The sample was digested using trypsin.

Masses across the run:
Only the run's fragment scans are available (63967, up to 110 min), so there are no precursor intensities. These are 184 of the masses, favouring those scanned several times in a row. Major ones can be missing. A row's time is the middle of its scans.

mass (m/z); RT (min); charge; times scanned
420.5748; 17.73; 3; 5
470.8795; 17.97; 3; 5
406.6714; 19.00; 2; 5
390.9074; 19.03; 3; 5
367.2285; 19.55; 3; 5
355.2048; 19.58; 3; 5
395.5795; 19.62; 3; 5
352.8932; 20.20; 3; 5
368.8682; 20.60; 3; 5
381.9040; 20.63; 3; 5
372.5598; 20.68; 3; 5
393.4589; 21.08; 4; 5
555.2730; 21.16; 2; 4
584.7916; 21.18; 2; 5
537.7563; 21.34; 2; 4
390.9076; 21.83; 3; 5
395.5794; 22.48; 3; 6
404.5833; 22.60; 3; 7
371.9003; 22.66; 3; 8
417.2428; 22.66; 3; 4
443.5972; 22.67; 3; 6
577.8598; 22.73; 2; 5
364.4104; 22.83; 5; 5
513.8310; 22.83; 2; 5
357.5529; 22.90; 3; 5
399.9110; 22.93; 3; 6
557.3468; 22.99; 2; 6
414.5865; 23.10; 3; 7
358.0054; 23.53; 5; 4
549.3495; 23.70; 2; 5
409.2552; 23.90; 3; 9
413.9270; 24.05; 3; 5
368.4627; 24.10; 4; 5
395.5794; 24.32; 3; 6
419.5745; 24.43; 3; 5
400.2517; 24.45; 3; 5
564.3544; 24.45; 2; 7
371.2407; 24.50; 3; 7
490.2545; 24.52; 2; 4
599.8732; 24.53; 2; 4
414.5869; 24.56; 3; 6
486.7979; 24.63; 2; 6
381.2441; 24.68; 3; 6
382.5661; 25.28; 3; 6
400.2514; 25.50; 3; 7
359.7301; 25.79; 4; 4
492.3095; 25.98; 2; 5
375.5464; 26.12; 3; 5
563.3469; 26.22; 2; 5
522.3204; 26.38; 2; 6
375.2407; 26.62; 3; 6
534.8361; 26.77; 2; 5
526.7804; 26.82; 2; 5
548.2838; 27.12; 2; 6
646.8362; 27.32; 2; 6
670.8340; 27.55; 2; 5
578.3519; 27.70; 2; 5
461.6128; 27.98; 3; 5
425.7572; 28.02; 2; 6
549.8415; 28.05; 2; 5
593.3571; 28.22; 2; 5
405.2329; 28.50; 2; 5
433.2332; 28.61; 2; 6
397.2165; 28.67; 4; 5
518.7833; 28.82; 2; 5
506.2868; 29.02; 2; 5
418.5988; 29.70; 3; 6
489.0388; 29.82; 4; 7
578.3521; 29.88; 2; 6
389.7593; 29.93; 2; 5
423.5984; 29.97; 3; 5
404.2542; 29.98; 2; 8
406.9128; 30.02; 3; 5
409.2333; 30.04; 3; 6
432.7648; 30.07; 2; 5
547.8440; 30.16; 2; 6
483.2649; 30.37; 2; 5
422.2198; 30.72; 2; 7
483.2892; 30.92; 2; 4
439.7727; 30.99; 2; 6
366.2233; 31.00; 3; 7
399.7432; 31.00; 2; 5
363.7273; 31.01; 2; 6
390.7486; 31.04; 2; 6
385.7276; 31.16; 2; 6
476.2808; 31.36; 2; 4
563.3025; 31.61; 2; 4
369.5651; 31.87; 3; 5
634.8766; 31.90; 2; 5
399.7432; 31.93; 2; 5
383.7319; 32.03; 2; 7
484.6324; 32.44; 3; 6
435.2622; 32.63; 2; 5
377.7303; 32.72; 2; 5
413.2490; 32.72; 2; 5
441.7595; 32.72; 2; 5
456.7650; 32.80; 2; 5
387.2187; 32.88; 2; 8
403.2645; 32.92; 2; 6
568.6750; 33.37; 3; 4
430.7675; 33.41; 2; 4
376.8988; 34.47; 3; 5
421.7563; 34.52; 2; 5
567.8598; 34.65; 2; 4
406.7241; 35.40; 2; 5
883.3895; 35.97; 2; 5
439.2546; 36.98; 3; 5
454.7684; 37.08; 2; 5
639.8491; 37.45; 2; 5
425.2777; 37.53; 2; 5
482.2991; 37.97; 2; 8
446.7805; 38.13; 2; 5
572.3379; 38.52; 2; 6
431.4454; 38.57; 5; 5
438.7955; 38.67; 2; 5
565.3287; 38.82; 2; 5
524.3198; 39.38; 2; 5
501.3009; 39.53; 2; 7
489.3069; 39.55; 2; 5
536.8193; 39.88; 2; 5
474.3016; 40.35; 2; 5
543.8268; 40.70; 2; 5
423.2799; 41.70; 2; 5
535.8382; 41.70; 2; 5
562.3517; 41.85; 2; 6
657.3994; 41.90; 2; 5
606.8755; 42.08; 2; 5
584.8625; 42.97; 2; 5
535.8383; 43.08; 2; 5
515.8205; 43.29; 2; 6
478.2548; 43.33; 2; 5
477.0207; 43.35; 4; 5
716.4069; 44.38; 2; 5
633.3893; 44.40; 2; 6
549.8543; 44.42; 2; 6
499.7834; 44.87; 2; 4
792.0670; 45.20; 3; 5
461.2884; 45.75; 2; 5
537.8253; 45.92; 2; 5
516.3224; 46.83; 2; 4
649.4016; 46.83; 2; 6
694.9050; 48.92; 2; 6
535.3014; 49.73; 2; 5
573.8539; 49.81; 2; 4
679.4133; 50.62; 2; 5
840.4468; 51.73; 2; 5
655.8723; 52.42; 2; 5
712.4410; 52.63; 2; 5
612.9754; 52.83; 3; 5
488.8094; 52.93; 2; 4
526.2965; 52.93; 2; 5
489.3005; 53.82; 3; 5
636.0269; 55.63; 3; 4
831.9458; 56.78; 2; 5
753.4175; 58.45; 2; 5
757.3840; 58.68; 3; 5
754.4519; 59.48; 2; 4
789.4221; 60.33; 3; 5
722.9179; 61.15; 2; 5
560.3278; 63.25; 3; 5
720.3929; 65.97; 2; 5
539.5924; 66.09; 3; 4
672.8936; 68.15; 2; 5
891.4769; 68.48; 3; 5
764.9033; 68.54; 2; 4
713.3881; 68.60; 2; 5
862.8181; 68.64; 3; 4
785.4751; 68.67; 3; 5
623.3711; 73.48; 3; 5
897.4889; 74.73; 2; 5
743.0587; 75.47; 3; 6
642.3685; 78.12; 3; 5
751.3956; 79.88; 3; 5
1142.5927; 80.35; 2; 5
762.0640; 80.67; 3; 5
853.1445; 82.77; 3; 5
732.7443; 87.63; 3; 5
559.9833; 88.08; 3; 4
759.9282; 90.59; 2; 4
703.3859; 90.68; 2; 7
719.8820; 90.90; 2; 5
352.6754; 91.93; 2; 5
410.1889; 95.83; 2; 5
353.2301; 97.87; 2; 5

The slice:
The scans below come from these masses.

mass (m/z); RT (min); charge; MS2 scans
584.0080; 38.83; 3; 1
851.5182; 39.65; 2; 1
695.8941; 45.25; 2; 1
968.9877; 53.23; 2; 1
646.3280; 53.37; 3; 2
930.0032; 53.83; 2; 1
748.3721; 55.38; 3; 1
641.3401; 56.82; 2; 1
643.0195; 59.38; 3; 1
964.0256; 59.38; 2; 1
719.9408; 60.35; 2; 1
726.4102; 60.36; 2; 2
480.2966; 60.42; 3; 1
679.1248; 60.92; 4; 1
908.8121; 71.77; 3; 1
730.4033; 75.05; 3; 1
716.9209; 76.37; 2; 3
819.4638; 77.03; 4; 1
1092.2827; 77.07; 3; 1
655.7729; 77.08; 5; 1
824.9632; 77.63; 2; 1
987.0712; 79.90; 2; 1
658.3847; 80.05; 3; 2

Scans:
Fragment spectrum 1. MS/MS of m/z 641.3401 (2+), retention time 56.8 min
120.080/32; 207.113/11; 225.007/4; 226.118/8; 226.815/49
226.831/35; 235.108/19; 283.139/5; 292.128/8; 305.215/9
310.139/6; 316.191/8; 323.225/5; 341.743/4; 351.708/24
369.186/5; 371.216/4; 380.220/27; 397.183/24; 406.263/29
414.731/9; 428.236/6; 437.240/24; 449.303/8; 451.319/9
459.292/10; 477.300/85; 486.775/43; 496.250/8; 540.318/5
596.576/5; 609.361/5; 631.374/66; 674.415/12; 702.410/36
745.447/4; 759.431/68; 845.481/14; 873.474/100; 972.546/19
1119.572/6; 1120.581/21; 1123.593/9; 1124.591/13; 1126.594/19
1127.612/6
Interpretation: [TMTpro]-TAPGAGNVFSG
Probability: 99%
Fragment matches: 120.080 [Imm-F], 207.113 [FS-CO internal], 226.118 [APG internal], 235.108 [FS internal], 283.139 [PGAG internal], 292.128 [y3-H2O], 305.215 [intact tag], 310.139 [y3], 397.183 [PGAGN internal], 406.263 [b1], 449.303 [a2], 459.292 [b2-H2O], 477.300 [b2], 496.250 [PGAGNV internal], 631.374 [b4], 674.415 [a5], 702.410 [b5], 759.431 [b6], 845.481 [a7], 873.474 [b7], 972.546 [b8]

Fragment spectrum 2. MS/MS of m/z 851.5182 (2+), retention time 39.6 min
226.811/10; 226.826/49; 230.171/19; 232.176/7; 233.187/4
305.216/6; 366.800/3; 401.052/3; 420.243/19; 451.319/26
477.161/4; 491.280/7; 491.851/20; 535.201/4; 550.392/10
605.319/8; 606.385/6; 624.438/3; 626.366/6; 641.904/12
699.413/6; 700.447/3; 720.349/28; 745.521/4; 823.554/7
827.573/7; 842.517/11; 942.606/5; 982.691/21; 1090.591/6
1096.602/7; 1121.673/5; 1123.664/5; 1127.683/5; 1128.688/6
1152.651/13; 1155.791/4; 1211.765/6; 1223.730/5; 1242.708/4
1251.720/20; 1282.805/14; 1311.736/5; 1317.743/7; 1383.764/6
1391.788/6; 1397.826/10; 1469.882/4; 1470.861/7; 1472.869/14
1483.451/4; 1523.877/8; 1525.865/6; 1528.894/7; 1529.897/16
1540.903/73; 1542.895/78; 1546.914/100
Interpretation: [TMTpro]-DANDK[TMTpro]VK[TMTpro]
Probability: 99%
Fragment matches: 305.216 [intact tag], 420.243 [b1], 451.319 [y1], 491.280 [b2], 550.392 [y2], 605.319 [b3], 606.385 [y5^2], 626.366 [b6^2], 641.904 [y6^2], 720.349 [b4], 842.517 [p-H2O^2], 982.691 [y3], 1152.651 [b5], 1211.765 [y5], 1223.730 [a6], 1251.720 [b6], 1282.805 [y6]

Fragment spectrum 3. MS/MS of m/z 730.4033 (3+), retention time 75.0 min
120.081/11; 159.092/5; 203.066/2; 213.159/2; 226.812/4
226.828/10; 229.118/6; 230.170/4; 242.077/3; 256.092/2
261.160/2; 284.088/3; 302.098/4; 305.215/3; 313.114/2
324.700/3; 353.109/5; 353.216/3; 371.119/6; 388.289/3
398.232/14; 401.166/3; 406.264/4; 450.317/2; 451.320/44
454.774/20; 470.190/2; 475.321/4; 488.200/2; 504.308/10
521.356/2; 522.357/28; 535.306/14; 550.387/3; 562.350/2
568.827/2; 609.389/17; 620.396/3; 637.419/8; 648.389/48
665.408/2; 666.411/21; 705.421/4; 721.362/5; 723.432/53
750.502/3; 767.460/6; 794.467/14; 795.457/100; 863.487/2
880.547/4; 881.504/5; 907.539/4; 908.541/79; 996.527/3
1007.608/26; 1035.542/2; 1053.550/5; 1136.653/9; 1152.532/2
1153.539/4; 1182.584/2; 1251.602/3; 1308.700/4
Interpretation: [TMTpro]-TELFLVEGDSAGGSAK[TMTpro]
Probability: 99%
Fragment matches: 120.081 [Imm-F], 203.066 [DS internal], 213.159 [LV internal], 229.118 [VE internal], 261.160 [LF internal], 284.088 [EGD-H2O internal], 302.098 [EGD internal], 305.215 [intact tag], 324.700 [y4-H2O^2], 353.216 [y5-H2O^2], 401.166 [VEGD internal], 406.264 [b1], 451.320 [y1], 522.357 [y2], 535.306 [b2], 609.389 [y3], 620.396 [a3], 648.389 [b3], 666.411 [y4], 705.421 [y5-H2O], 723.432 [y5], 767.460 [a4], 794.467 [y6], 795.457 [b4], 863.487 [y7-H2O], 880.547 [a5], 881.504 [y7], 908.541 [b5], 996.527 [y8], 1007.608 [b6], 1035.542 [y9-H2O], 1053.550 [y9], 1136.653 [b7], 1182.584 [y10], 1308.700 [b9]
Probably mixed in: [TMTpro]-AVSSSDDEGVWLSVK[TMTpro], charge 3, m/z 729.73; its peaks: 475.321 [b2], 550.387 [y2], 562.350 [b3], 637.419 [y3], 750.502 [y4], 1152.532 [b9], 1251.602 [b10]

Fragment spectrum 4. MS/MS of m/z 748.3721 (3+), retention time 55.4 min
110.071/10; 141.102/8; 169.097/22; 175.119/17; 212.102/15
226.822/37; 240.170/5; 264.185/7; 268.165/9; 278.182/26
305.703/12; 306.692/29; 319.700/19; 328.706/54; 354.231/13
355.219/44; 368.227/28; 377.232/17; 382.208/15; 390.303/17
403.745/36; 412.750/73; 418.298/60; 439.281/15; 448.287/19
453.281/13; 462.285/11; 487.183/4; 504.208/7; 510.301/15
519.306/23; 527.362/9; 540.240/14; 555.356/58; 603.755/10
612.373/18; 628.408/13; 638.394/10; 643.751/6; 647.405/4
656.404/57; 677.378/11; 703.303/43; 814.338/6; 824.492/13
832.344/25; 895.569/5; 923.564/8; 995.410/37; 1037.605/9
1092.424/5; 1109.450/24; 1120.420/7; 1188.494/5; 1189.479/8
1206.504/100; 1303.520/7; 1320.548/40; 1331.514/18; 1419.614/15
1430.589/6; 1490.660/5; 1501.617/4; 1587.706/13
Interpretation: [TMTpro]-IHTPAVNPNYEYYSDR
Probability: 99%
Fragment matches: 110.071 [Imm-H], 141.102 [PA-CO internal], 169.097 [PA internal], 175.119 [y1], 212.102 [NP internal], 268.165 [PAV internal], 278.182 [b2^2], 319.700 [b3-H2O^2], 328.706 [b3^2], 368.227 [b4-H2O^2], 377.232 [b4^2], 382.208 [PAVN internal], 390.303 [a1], 403.745 [b5-H2O^2], 412.750 [b5^2], 418.298 [b1], 453.281 [b6-H2O^2], 462.285 [b6^2], 504.208 [PNYE internal], 510.301 [b7-H2O^2], 519.306 [b7^2], 527.362 [a2], 540.240 [y4], 555.356 [b2], 603.755 [y9^2], 628.408 [a3], 638.394 [b3-H2O], 656.404 [b3], 703.303 [y5], 814.338 [y6-H2O], 824.492 [b5], 832.344 [y6], 895.569 [a6], 923.564 [b6], 995.410 [y7], 1037.605 [b7], 1092.424 [y8-NH3], 1109.450 [y8], 1188.494 [y9-H2O], 1189.479 [y9-NH3], 1206.504 [y9], 1303.520 [y10-NH3], 1320.548 [y10], 1419.614 [y11], 1490.660 [y12], 1587.706 [y13]

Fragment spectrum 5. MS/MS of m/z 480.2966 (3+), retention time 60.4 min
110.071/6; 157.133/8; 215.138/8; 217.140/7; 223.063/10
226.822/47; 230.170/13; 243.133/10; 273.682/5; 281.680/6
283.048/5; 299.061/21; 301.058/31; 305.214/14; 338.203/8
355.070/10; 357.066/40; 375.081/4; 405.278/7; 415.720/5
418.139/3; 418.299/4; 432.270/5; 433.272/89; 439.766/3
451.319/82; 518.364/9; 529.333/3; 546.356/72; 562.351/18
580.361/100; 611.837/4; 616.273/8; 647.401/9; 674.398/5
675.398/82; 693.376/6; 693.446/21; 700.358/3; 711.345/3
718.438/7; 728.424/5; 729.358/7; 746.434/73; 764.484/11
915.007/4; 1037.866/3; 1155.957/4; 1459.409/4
Interpretation: [TMTpro]-QLEALEK[TMTpro]
Probability: 50%
Could also be: [TMTpro]-QIEAIEK[TMTpro] (50%)
Fragment matches (top candidate): 215.138 [LE-CO internal], 243.133 [LE internal], 281.680 [y2-H2O^2], 305.214 [intact tag], 405.278 [a1], 433.272 [b1], 451.319 [y1], 518.364 [a2], 529.333 [b2-NH3], 546.356 [b2], 562.351 [y2-H2O], 580.361 [y2], 647.401 [a3], 675.398 [b3], 693.446 [y3], 718.438 [a4], 728.424 [b4-H2O], 746.434 [b4], 764.484 [y4]

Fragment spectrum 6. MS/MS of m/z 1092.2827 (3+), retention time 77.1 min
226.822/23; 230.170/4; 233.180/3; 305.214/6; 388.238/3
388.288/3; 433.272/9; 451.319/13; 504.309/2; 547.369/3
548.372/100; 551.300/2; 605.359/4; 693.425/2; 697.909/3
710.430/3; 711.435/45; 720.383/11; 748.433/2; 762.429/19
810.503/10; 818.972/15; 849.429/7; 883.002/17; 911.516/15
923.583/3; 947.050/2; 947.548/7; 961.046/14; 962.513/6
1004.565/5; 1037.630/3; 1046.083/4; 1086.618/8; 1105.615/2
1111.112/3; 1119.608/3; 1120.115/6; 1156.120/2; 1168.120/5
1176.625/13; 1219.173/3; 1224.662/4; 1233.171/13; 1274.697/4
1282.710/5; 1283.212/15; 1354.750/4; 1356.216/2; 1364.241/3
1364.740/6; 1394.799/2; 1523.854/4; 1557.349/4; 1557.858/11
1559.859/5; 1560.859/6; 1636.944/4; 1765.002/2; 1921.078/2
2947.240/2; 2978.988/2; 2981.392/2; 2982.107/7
Interpretation: [TMTpro]-QATDELK[TMTpro]EIQGVSTENLVYPK[TMTpro]
Probability: 99%
Fragment matches: 305.214 [intact tag], 433.272 [b1], 451.319 [y1], 504.309 [b2], 548.372 [y2], 605.359 [b3], 693.425 [y3-H2O], 697.909 [b7^2], 711.435 [y3], 720.383 [b4], 762.429 [b8^2], 810.503 [y4], 818.972 [b9^2], 849.429 [b5], 883.002 [b10^2], 911.516 [b11^2], 923.583 [y5], 961.046 [b12^2], 962.513 [b6], 1004.565 [b13^2], 1037.630 [y6], 1046.083 [b14-H2O^2], 1119.608 [b15^2], 1120.115 [b15^2 iso1], 1168.120 [b16-NH3^2], 1176.625 [b16^2], 1224.662 [b17-NH3^2], 1233.171 [b17^2], 1282.710 [b18^2], 1283.212 [b18^2 iso1], 1354.750 [y9], 1364.241 [b19^2], 1364.740 [b19^2 iso1], 1394.799 [b7], 1523.854 [b8], 1636.944 [b9], 1765.002 [b10], 1921.078 [b12]

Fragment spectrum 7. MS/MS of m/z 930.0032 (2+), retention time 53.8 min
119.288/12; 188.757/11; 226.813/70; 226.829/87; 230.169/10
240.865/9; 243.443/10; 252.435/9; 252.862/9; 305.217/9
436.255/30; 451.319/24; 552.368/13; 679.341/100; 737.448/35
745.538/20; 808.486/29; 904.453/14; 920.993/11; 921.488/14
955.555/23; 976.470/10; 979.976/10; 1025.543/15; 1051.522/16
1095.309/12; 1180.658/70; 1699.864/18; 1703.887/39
Interpretation: [TMTpro]-MQDPQFAGQTK[TMTpro]
Probability: 99%
Fragment matches: 305.217 [intact tag], 436.255 [b1], 451.319 [y1], 552.368 [y2], 679.341 [b3], 737.448 [y4], 808.486 [y5], 904.453 [b5], 920.993 [p-H2O^2], 921.488 [p-NH3^2], 955.555 [y6], 1051.522 [b6], 1180.658 [y8]

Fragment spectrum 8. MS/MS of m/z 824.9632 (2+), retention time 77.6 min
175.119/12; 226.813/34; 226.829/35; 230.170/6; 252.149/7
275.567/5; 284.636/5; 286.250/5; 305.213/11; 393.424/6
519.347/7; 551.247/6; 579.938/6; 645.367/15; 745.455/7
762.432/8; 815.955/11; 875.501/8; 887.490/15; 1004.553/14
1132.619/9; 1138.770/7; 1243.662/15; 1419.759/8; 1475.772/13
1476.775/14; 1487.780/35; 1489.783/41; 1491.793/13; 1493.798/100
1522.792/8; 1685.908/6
Interpretation: [TMTpro]-TLNELEQLTGAR
Probability: 99%
Fragment matches: 175.119 [y1], 305.213 [intact tag], 519.347 [b2], 645.367 [y6], 762.432 [b4], 815.955 [p-H2O^2], 875.501 [b5], 887.490 [y8], 1004.553 [b6], 1132.619 [b7], 1243.662 [y11]

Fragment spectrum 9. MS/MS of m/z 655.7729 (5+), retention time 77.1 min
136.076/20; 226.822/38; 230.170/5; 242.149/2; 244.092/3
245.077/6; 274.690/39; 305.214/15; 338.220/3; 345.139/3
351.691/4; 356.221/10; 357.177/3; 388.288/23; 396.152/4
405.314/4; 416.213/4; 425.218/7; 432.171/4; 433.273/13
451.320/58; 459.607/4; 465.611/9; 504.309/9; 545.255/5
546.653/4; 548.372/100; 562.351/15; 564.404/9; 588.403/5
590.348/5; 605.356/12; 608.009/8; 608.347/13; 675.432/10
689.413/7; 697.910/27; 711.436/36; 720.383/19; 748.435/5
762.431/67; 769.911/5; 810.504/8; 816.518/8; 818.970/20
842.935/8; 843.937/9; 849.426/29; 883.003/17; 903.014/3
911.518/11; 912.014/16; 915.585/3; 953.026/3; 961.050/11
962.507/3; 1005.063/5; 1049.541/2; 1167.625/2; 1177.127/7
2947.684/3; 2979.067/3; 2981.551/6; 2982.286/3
Same neutral mass as scan 6, in a different charge state and at about the same time. Shared peaks include that scan's b9^2, b10^2, b11^2, b12^2, y1, y2, y3 and y4.
Interpretation: [TMTpro]-QATDELK[TMTpro]EIQGVSTENLVYPK[TMTpro]
Probability: 99%
Fragment matches: 136.076 [Imm-Y], 242.149 [IQ internal], 244.092 [EN internal], 245.077 [DE internal], 274.690 [y2^2], 305.214 [intact tag], 345.139 [TEN internal], 356.221 [y3^2], 357.177 [ENL internal], 432.171 [STEN internal], 433.273 [b1], 451.320 [y1], 504.309 [b2], 548.372 [y2], 562.351 [K[TMTpro]E internal], 605.356 [b3], 675.432 [ELK[TMTpro] internal], 697.910 [b7^2], 711.436 [y3], 720.383 [b4], 762.431 [b8^2], 810.504 [y4], 818.970 [b9^2], 849.426 [b5], 883.003 [b10^2], 911.518 [b11^2], 912.014 [b11^2 iso1], 961.050 [b12^2], 962.507 [b6], 1167.625 [b16-H2O^2]

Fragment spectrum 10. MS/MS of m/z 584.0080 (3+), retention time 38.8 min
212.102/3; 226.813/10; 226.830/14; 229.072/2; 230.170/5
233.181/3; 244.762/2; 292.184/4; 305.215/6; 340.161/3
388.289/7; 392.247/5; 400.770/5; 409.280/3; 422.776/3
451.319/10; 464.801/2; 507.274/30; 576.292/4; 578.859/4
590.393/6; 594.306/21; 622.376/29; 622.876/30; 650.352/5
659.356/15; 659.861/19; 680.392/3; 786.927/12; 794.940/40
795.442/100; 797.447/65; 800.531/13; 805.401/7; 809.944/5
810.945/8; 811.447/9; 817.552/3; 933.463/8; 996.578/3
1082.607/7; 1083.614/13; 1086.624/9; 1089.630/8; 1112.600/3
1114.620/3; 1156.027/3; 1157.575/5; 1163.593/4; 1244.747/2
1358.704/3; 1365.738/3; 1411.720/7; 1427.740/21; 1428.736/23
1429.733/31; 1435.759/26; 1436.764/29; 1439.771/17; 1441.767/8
Interpretation: [TMTpro]-SDSPNQPLRK[TMTpro]
Probability: 99%
Fragment matches: 305.215 [intact tag], 340.161 [PNQ internal], 392.247 [b1], 400.770 [y4-NH3^2], 409.280 [y4^2], 451.319 [y1], 464.801 [y5-NH3^2], 507.274 [b2], 576.292 [b3-H2O], 578.859 [y7^2], 590.393 [y2-NH3], 594.306 [b3], 622.376 [y8^2], 622.876 [y8^2 iso1], 650.352 [b9^2], 800.531 [y4-NH3], 805.401 [b5], 817.552 [y4], 933.463 [b6]

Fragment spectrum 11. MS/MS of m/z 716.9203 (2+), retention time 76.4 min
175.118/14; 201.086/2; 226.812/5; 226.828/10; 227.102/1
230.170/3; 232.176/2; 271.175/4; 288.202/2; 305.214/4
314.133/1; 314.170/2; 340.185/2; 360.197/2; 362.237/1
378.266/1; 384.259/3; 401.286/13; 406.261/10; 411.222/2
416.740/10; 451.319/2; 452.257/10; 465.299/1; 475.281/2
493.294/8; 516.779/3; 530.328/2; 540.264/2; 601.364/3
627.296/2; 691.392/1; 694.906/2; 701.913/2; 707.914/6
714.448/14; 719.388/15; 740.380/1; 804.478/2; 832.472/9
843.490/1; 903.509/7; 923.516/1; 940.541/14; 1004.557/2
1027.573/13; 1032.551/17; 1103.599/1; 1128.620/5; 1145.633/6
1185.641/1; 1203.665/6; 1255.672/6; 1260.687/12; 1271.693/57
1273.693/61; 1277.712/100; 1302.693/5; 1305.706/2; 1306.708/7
Interpretation: [TMTpro]-TSPELAELLR
Probability: 99%
Fragment matches: 175.118 [y1], 271.175 [y2-NH3], 288.202 [y2], 305.214 [intact tag], 314.133 [SPE internal], 314.170 [ELA internal], 340.185 [PEL internal], 378.266 [a1], 384.259 [y3-NH3], 401.286 [y3], 406.261 [b1], 411.222 [PELA internal], 465.299 [a2], 475.281 [b2-H2O], 493.294 [b2], 530.328 [y4], 540.264 [PELAE internal], 601.364 [y5], 691.392 [a4], 707.914 [p-H2O^2], 714.448 [y6], 719.388 [b4], 804.478 [a5], 832.472 [b5], 843.490 [y7], 903.509 [b6], 923.516 [y8-NH3], 940.541 [y8], 1004.557 [a7], 1027.573 [y9], 1032.551 [b7], 1145.633 [b8]

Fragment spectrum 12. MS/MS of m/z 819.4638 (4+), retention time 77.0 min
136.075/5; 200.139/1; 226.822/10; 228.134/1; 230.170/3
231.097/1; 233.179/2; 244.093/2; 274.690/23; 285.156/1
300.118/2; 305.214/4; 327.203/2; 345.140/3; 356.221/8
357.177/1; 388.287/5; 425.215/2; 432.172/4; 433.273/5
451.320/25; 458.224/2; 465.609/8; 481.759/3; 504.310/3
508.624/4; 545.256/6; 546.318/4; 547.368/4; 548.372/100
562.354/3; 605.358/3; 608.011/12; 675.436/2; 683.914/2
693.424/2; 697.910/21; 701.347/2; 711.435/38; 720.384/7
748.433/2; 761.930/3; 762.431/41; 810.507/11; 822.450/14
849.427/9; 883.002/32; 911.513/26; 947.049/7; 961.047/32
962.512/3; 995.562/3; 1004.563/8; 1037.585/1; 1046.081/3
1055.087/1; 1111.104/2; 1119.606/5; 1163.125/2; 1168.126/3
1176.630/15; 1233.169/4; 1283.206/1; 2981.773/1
Same neutral mass as scan 6, in a different charge state and at about the same time. Recurring here: scan 6's b13^2, b15^2, b16^2, b17^2, y1, y2, y3 and y4.
Interpretation: [TMTpro]-QATDELK[TMTpro]EIQGVSTENLVYPK[TMTpro]
Probability: 99%
Fragment matches: 136.075 [Imm-Y], 200.139 [NL-CO internal], 228.134 [NL internal], 231.097 [TE internal], 244.093 [EN internal], 274.690 [y2^2], 285.156 [QGV internal], 305.214 [intact tag], 327.203 [NLV internal], 345.140 [TEN internal], 356.221 [y3^2], 357.177 [ENL internal], 432.172 [STEN internal], 433.273 [b1], 451.320 [y1], 458.224 [TENL internal], 504.310 [b2], 548.372 [y2], 562.354 [K[TMTpro]E internal], 605.358 [b3], 675.436 [ELK[TMTpro] internal], 693.424 [y3-H2O], 697.910 [b7^2], 711.435 [y3], 720.384 [b4], 762.431 [b8^2], 810.507 [y4], 849.427 [b5], 883.002 [b10^2], 911.513 [b11^2], 961.047 [b12^2], 962.512 [b6], 995.562 [b13-H2O^2], 1004.563 [b13^2], 1046.081 [b14-H2O^2], 1055.087 [b14^2], 1111.104 [b15-NH3^2], 1119.606 [b15^2], 1168.126 [b16-NH3^2], 1176.630 [b16^2], 1233.169 [b17^2]

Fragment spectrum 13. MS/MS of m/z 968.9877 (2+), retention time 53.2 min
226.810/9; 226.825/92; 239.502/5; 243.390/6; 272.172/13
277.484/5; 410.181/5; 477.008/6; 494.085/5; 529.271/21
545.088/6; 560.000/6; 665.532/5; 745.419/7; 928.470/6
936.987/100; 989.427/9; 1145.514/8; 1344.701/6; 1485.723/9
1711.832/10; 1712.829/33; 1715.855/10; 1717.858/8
Interpretation: [TMTpro]-M[Oxidation]GGLLGVSNGSDQEPR
Probability: 90%
Fragment matches: 272.172 [y2], 529.271 [y4], 936.987 [p-CH4SO^2], 989.427 [y9], 1145.514 [y11], 1344.701 [b12-CH4SO], 1485.723 [y15]

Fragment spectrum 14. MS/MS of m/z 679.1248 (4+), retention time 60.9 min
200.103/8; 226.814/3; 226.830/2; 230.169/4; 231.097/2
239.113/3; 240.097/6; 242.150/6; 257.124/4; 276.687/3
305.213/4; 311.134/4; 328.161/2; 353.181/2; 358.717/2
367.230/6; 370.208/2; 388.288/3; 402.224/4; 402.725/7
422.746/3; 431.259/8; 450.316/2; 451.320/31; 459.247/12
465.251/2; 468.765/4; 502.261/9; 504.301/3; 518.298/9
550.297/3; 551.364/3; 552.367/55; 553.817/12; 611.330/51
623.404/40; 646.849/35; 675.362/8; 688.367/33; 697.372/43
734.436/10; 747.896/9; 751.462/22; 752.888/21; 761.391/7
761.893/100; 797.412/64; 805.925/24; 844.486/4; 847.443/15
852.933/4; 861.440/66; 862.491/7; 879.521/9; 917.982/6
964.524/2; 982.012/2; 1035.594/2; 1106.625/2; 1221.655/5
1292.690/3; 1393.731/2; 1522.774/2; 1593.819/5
Interpretation: [TMTpro]-RYTPNVADATEAQIQQATK[TMTpro]
Probability: 99%
Fragment matches: 200.103 [AQ internal], 231.097 [TE internal], 242.150 [QI internal], 257.124 [QQ internal], 276.687 [y2^2], 305.213 [intact tag], 328.161 [QQA internal], 367.230 [y4-H2O^2], 370.208 [QIQ internal], 431.259 [y5-H2O^2], 451.320 [y1], 468.765 [b5^2], 518.298 [b6^2], 552.367 [y2], 553.817 [b7^2], 611.330 [b8^2], 623.404 [y3], 646.849 [b9^2], 688.367 [b10-H2O^2], 697.372 [b10^2], 734.436 [y4-NH3], 751.462 [y4], 752.888 [b11-H2O^2], 761.893 [b11^2], 797.412 [b12^2], 852.933 [b13-NH3^2], 861.440 [b13^2], 862.491 [y5-NH3], 879.521 [y5], 917.982 [b14^2], 982.012 [b15^2], 1035.594 [b6], 1106.625 [b7], 1221.655 [b8], 1292.690 [b9], 1393.731 [b10], 1522.774 [b11], 1593.819 [b12]

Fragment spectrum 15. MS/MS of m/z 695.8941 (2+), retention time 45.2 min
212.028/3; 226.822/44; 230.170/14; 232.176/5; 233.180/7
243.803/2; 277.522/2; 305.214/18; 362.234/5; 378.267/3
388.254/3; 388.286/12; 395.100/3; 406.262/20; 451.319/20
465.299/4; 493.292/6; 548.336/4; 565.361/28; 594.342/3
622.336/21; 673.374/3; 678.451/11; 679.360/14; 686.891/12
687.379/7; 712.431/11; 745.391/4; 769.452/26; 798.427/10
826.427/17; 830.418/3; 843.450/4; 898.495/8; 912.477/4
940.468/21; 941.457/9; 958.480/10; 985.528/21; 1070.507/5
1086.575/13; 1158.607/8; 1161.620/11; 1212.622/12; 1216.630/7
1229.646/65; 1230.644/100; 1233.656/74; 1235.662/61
Interpretation: [TMTpro]-TSEGFNK[TMTpro]
Probability: 99%
Fragment matches: 305.214 [intact tag], 378.267 [a1], 406.262 [b1], 451.319 [y1], 465.299 [a2], 493.292 [b2], 548.336 [y2-NH3], 565.361 [y2], 594.342 [a3], 622.336 [b3], 679.360 [b4], 686.891 [p-H2O^2], 687.379 [p-NH3^2], 712.431 [y3], 769.452 [y4], 798.427 [a5], 826.427 [b5], 898.495 [y5], 912.477 [a6], 940.468 [b6], 985.528 [y6]

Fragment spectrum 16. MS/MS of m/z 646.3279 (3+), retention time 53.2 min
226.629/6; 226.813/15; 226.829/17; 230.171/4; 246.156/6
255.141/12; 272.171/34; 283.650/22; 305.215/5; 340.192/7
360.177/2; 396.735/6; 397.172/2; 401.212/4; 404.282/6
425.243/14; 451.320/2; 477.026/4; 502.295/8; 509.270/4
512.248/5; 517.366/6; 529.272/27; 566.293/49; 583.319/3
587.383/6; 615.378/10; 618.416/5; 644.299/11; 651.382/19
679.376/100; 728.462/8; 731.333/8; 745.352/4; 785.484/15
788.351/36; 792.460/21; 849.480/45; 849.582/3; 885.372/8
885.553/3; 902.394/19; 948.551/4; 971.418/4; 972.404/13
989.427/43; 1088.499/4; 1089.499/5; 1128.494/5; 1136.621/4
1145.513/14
The same neutral mass as scan 13, at another charge and at about the same time. Recurring here: scan 13's y2, y4, y9 and y11.
Interpretation: [TMTpro]-M[Oxidation]GGLLGVSNGSDQEPR
Probability: 99%
Fragment matches: 255.141 [y2-NH3], 272.171 [y2], 305.215 [intact tag], 401.212 [y3], 502.295 [b3-CH4SO], 509.270 [b2], 512.248 [y4-NH3], 529.272 [y4], 566.293 [b3], 615.378 [b4-CH4SO], 644.299 [y5], 651.382 [a4], 679.376 [b4], 728.462 [b5-CH4SO], 731.333 [y6], 785.484 [b6-CH4SO], 788.351 [y7], 792.460 [b5], 849.480 [b6], 885.372 [y8-NH3], 902.394 [y8], 948.551 [b7], 971.418 [y9-H2O], 972.404 [y9-NH3], 989.427 [y9], 1088.499 [y10], 1089.499 [y10 iso1], 1128.494 [y11-NH3], 1145.513 [y11]

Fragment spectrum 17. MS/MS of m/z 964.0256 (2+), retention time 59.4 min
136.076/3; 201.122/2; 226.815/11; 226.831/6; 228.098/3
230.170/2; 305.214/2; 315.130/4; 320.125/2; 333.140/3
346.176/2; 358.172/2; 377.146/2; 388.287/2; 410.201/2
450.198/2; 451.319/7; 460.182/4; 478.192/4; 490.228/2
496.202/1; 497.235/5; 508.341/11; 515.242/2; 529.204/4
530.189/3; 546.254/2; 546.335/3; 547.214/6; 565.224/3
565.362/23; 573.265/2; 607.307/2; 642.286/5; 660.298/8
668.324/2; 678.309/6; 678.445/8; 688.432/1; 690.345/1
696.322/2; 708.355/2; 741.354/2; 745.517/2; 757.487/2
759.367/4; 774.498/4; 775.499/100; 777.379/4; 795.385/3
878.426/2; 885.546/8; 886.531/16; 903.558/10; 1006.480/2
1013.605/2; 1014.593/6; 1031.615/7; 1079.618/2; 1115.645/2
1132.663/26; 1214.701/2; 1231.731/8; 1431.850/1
Interpretation: STGSYSLVTQQPLGGK[TMTpro]
Probability: 99%
Fragment matches: 136.076 [Imm-Y], 201.122 [SL internal], 228.098 [b3-H2O], 305.214 [intact tag], 315.130 [b4-H2O], 333.140 [b4], 358.172 [TQQ internal], 451.319 [y1], 478.192 [b5-H2O], 496.202 [b5], 508.341 [y2], 565.224 [b6-H2O], 565.362 [y3], 668.324 [a7], 678.309 [b7-H2O], 678.445 [y4], 696.322 [b7], 775.499 [y5], 777.379 [b8-H2O], 795.385 [b8], 878.426 [b9-H2O], 886.531 [y6-NH3], 903.558 [y6], 1006.480 [b10-H2O], 1014.593 [y7-NH3], 1031.615 [y7], 1115.645 [y8-NH3], 1132.663 [y8], 1214.701 [y9-NH3], 1231.731 [y9], 1431.850 [y11]

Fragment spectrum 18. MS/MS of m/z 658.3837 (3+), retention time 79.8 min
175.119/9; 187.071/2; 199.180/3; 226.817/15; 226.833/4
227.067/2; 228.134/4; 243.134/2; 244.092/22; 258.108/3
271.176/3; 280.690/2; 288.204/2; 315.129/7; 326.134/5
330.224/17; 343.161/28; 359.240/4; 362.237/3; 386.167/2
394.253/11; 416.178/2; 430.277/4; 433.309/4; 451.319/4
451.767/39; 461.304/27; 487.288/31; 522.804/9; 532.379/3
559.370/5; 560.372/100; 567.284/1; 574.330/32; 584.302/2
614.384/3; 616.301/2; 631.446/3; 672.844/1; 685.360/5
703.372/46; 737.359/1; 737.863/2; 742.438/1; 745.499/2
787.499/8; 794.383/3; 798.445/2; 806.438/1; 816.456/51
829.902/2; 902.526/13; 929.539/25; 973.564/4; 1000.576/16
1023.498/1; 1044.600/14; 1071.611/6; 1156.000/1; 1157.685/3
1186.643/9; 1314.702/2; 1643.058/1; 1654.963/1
Interpretation: [TMTpro]-GVVVQDAALLESGAAIR
Probability: 99%
Fragment matches: 175.119 [y1], 187.071 [DA internal], 228.134 [VQ internal], 243.134 [LE internal], 244.092 [QD internal], 258.108 [DAA internal], 271.176 [y2-NH3], 288.204 [y2], 315.129 [QDA internal], 343.161 [VQD internal], 359.240 [y3], 362.237 [b1], 386.167 [QDAA internal], 430.277 [y4], 433.309 [a2], 461.304 [b2], 532.379 [a3], 560.372 [b3], 574.330 [y6], 685.360 [y7-H2O], 703.372 [y7], 787.499 [b5], 798.445 [y8-H2O], 816.456 [y8], 902.526 [b6], 929.539 [y9], 973.564 [b7], 1000.576 [y10], 1044.600 [b8], 1071.611 [y11], 1157.685 [b9], 1186.643 [y12], 1314.702 [y13]

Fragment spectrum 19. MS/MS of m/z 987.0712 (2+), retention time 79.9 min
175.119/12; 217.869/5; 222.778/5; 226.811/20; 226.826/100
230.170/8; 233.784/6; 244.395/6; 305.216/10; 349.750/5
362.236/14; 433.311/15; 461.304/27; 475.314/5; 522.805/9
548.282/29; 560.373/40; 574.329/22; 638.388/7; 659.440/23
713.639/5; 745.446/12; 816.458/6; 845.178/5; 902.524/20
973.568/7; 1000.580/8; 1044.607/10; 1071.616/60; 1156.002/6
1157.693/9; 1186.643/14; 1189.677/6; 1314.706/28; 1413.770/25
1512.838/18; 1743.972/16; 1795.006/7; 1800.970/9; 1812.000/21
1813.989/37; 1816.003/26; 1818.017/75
The same neutral mass as scan 18, in a different charge state and at about the same time. The peaks in common include that scan's b9, y1, y6, y8, y10, y11, y12 and y13.
Interpretation: [TMTpro]-GVVVQDAALLESGAAIR
Probability: 99%
Fragment matches: 175.119 [y1], 305.216 [intact tag], 362.236 [b1], 433.311 [a2], 461.304 [b2], 560.373 [b3], 574.329 [y6], 659.440 [b4], 816.458 [y8], 902.524 [b6], 973.568 [b7], 1000.580 [y10], 1044.607 [b8], 1071.616 [y11], 1157.693 [b9], 1186.643 [y12], 1314.706 [y13], 1413.770 [y14], 1512.838 [y15]

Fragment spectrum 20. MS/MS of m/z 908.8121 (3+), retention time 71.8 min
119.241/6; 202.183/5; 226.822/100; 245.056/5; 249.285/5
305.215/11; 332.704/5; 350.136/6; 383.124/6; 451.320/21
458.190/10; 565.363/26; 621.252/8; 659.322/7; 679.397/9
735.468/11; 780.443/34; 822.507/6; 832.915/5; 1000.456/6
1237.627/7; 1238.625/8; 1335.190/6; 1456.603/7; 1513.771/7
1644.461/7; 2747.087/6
Interpretation: [TMTpro]-VSSTTPSSGEYLLEM[Oxidation]SGINK[TMTpro]
Probability: 90%
Fragment matches: 305.215 [intact tag], 350.136 [GEY internal], 451.320 [y1], 458.190 [PSSGE internal], 565.363 [y2], 621.252 [PSSGEY internal], 679.397 [b4], 735.468 [y4], 780.443 [b5], 822.507 [y5], 1237.627 [b10], 1238.625 [b10 iso1], 1513.771 [b12]

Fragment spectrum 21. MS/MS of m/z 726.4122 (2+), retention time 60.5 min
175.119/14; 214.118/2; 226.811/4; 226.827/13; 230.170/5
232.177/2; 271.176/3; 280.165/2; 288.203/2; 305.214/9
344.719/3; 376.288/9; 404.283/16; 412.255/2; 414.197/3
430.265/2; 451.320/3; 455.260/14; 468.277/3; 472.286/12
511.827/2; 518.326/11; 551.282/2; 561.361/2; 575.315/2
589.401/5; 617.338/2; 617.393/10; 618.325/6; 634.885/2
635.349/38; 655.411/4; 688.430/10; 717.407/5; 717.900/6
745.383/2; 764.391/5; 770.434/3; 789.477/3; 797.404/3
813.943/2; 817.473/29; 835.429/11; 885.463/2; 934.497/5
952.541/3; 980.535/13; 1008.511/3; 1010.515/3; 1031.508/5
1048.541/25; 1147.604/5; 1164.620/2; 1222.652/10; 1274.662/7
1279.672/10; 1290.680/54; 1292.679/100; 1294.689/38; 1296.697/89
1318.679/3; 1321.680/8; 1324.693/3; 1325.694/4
Interpretation: [TMTpro]-VNVAEYPSLR
Probability: 99%
Fragment matches: 175.119 [y1], 271.176 [y2-NH3], 288.203 [y2], 305.214 [intact tag], 376.288 [a1], 404.283 [b1], 414.197 [NVAE internal], 455.260 [y4-NH3], 472.286 [y4], 518.326 [b2], 589.401 [a3], 617.338 [y5-H2O], 617.393 [b3], 618.325 [y5-NH3], 635.349 [y5], 688.430 [b4], 717.407 [p-H2O^2], 717.900 [p-NH3^2], 764.391 [y6], 789.477 [a5], 817.473 [b5], 835.429 [y7], 934.497 [y8], 952.541 [a6], 980.535 [b6], 1031.508 [y9-NH3], 1048.541 [y9], 1164.620 [b8]

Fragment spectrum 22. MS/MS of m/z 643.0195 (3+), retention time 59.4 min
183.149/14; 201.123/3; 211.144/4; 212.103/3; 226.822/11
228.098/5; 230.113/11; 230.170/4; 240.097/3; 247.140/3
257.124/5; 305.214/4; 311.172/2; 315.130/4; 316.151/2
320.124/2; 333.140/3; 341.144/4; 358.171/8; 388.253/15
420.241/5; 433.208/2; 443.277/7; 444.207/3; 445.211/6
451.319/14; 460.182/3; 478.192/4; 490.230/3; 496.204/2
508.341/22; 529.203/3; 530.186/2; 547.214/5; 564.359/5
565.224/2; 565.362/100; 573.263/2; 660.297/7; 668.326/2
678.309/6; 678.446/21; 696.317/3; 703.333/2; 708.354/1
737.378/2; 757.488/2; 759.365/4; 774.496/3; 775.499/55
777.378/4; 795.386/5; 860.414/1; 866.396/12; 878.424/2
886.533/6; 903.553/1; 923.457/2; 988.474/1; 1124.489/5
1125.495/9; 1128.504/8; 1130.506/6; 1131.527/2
The same neutral mass as scan 17, at another charge and at about the same time. Recurring here: that scan's b7, b8, y1, y2, y3, y4, y5 and y6.
Interpretation: STGSYSLVTQQPLGGK[TMTpro]
Probability: 99%
Fragment matches: 183.149 [PL-CO internal], 201.123 [SL internal], 211.144 [PL internal], 212.103 [TQ-H2O internal], 228.098 [b3-H2O], 230.113 [TQ internal], 257.124 [QQ internal], 305.214 [intact tag], 315.130 [b4-H2O], 333.140 [b4], 358.171 [TQQ internal], 388.253 [y5^2], 451.319 [y1], 478.192 [b5-H2O], 496.204 [b5], 508.341 [y2], 565.224 [b6-H2O], 565.362 [y3], 668.326 [a7], 678.309 [b7-H2O], 678.446 [y4], 696.317 [b7], 775.499 [y5], 777.378 [b8-H2O], 795.386 [b8], 878.424 [b9-H2O], 886.533 [y6-NH3], 903.553 [y6]

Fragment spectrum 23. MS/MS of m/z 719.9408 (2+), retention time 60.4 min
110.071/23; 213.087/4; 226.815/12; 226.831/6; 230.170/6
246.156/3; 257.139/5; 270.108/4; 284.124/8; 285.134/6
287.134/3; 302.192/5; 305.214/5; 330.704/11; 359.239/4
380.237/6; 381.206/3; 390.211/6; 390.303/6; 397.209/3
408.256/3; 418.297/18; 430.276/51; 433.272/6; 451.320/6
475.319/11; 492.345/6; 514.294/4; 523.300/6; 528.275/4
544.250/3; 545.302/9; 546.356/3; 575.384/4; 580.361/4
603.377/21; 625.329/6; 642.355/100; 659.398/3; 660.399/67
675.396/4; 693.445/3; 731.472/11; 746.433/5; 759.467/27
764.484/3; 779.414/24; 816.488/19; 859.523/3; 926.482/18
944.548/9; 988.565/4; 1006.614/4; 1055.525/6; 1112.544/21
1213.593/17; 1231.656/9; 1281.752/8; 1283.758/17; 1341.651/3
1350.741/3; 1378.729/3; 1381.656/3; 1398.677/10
Interpretation: [TMTpro]-QLEALEK[TMTpro]
Probability: 45%
Could also be: [TMTpro]-QIEAIEK[TMTpro] (45%)
Fragment matches (top candidate): 305.214 [intact tag], 433.272 [b1], 451.320 [y1], 546.356 [b2], 580.361 [y2], 675.396 [b3], 693.445 [y3], 746.433 [b4], 764.484 [y4], 859.523 [b5], 988.565 [b6], 1006.614 [y6]
Probably mixed in: [TMTpro]-LGQGVGQTGEFHPDALAR, charge 3, m/z 719.72; its peaks: 246.156 [y2], 359.239 [y3], 430.276 [y4], 475.319 [b2], 545.302 [y5], 603.377 [b3], 642.355 [y6], 660.399 [b4], 759.467 [b5], 779.414 [y7], 816.488 [b6], 926.482 [y8], 944.548 [b7], 1055.525 [y9], 1112.544 [y10], 1213.593 [y11], 1231.656 [b10], 1341.651 [y12], 1378.729 [b11], 1398.677 [y13]

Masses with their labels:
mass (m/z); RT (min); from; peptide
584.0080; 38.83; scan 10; [TMTpro]-SDSPNQPLRK[TMTpro]
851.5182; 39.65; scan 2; [TMTpro]-DANDK[TMTpro]VK[TMTpro]
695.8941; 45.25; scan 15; [TMTpro]-TSEGFNK[TMTpro]
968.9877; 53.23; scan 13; [TMTpro]-M[Oxidation]GGLLGVSNGSDQEPR
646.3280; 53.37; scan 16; [TMTpro]-M[Oxidation]GGLLGVSNGSDQEPR
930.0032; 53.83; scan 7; [TMTpro]-MQDPQFAGQTK[TMTpro]
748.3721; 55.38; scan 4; [TMTpro]-IHTPAVNPNYEYYSDR
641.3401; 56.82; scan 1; [TMTpro]-TAPGAGNVFSG
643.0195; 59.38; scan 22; STGSYSLVTQQPLGGK[TMTpro]
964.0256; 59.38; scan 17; STGSYSLVTQQPLGGK[TMTpro]
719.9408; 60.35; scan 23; [TMTpro]-QLEALEK[TMTpro] (I or L uncertain)
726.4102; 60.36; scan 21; [TMTpro]-VNVAEYPSLR
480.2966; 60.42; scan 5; [TMTpro]-QLEALEK[TMTpro] (I or L uncertain)
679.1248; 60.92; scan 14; [TMTpro]-RYTPNVADATEAQIQQATK[TMTpro]
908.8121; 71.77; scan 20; [TMTpro]-VSSTTPSSGEYLLEM[Oxidation]SGINK[TMTpro]
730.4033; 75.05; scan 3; [TMTpro]-TELFLVEGDSAGGSAK[TMTpro]
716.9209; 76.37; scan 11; [TMTpro]-TSPELAELLR
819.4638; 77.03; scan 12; [TMTpro]-QATDELK[TMTpro]EIQGVSTENLVYPK[TMTpro]
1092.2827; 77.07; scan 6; [TMTpro]-QATDELK[TMTpro]EIQGVSTENLVYPK[TMTpro]
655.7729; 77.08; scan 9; [TMTpro]-QATDELK[TMTpro]EIQGVSTENLVYPK[TMTpro]
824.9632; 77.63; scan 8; [TMTpro]-TLNELEQLTGAR
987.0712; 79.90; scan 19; [TMTpro]-GVVVQDAALLESGAAIR
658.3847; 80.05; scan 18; [TMTpro]-GVVVQDAALLESGAAIR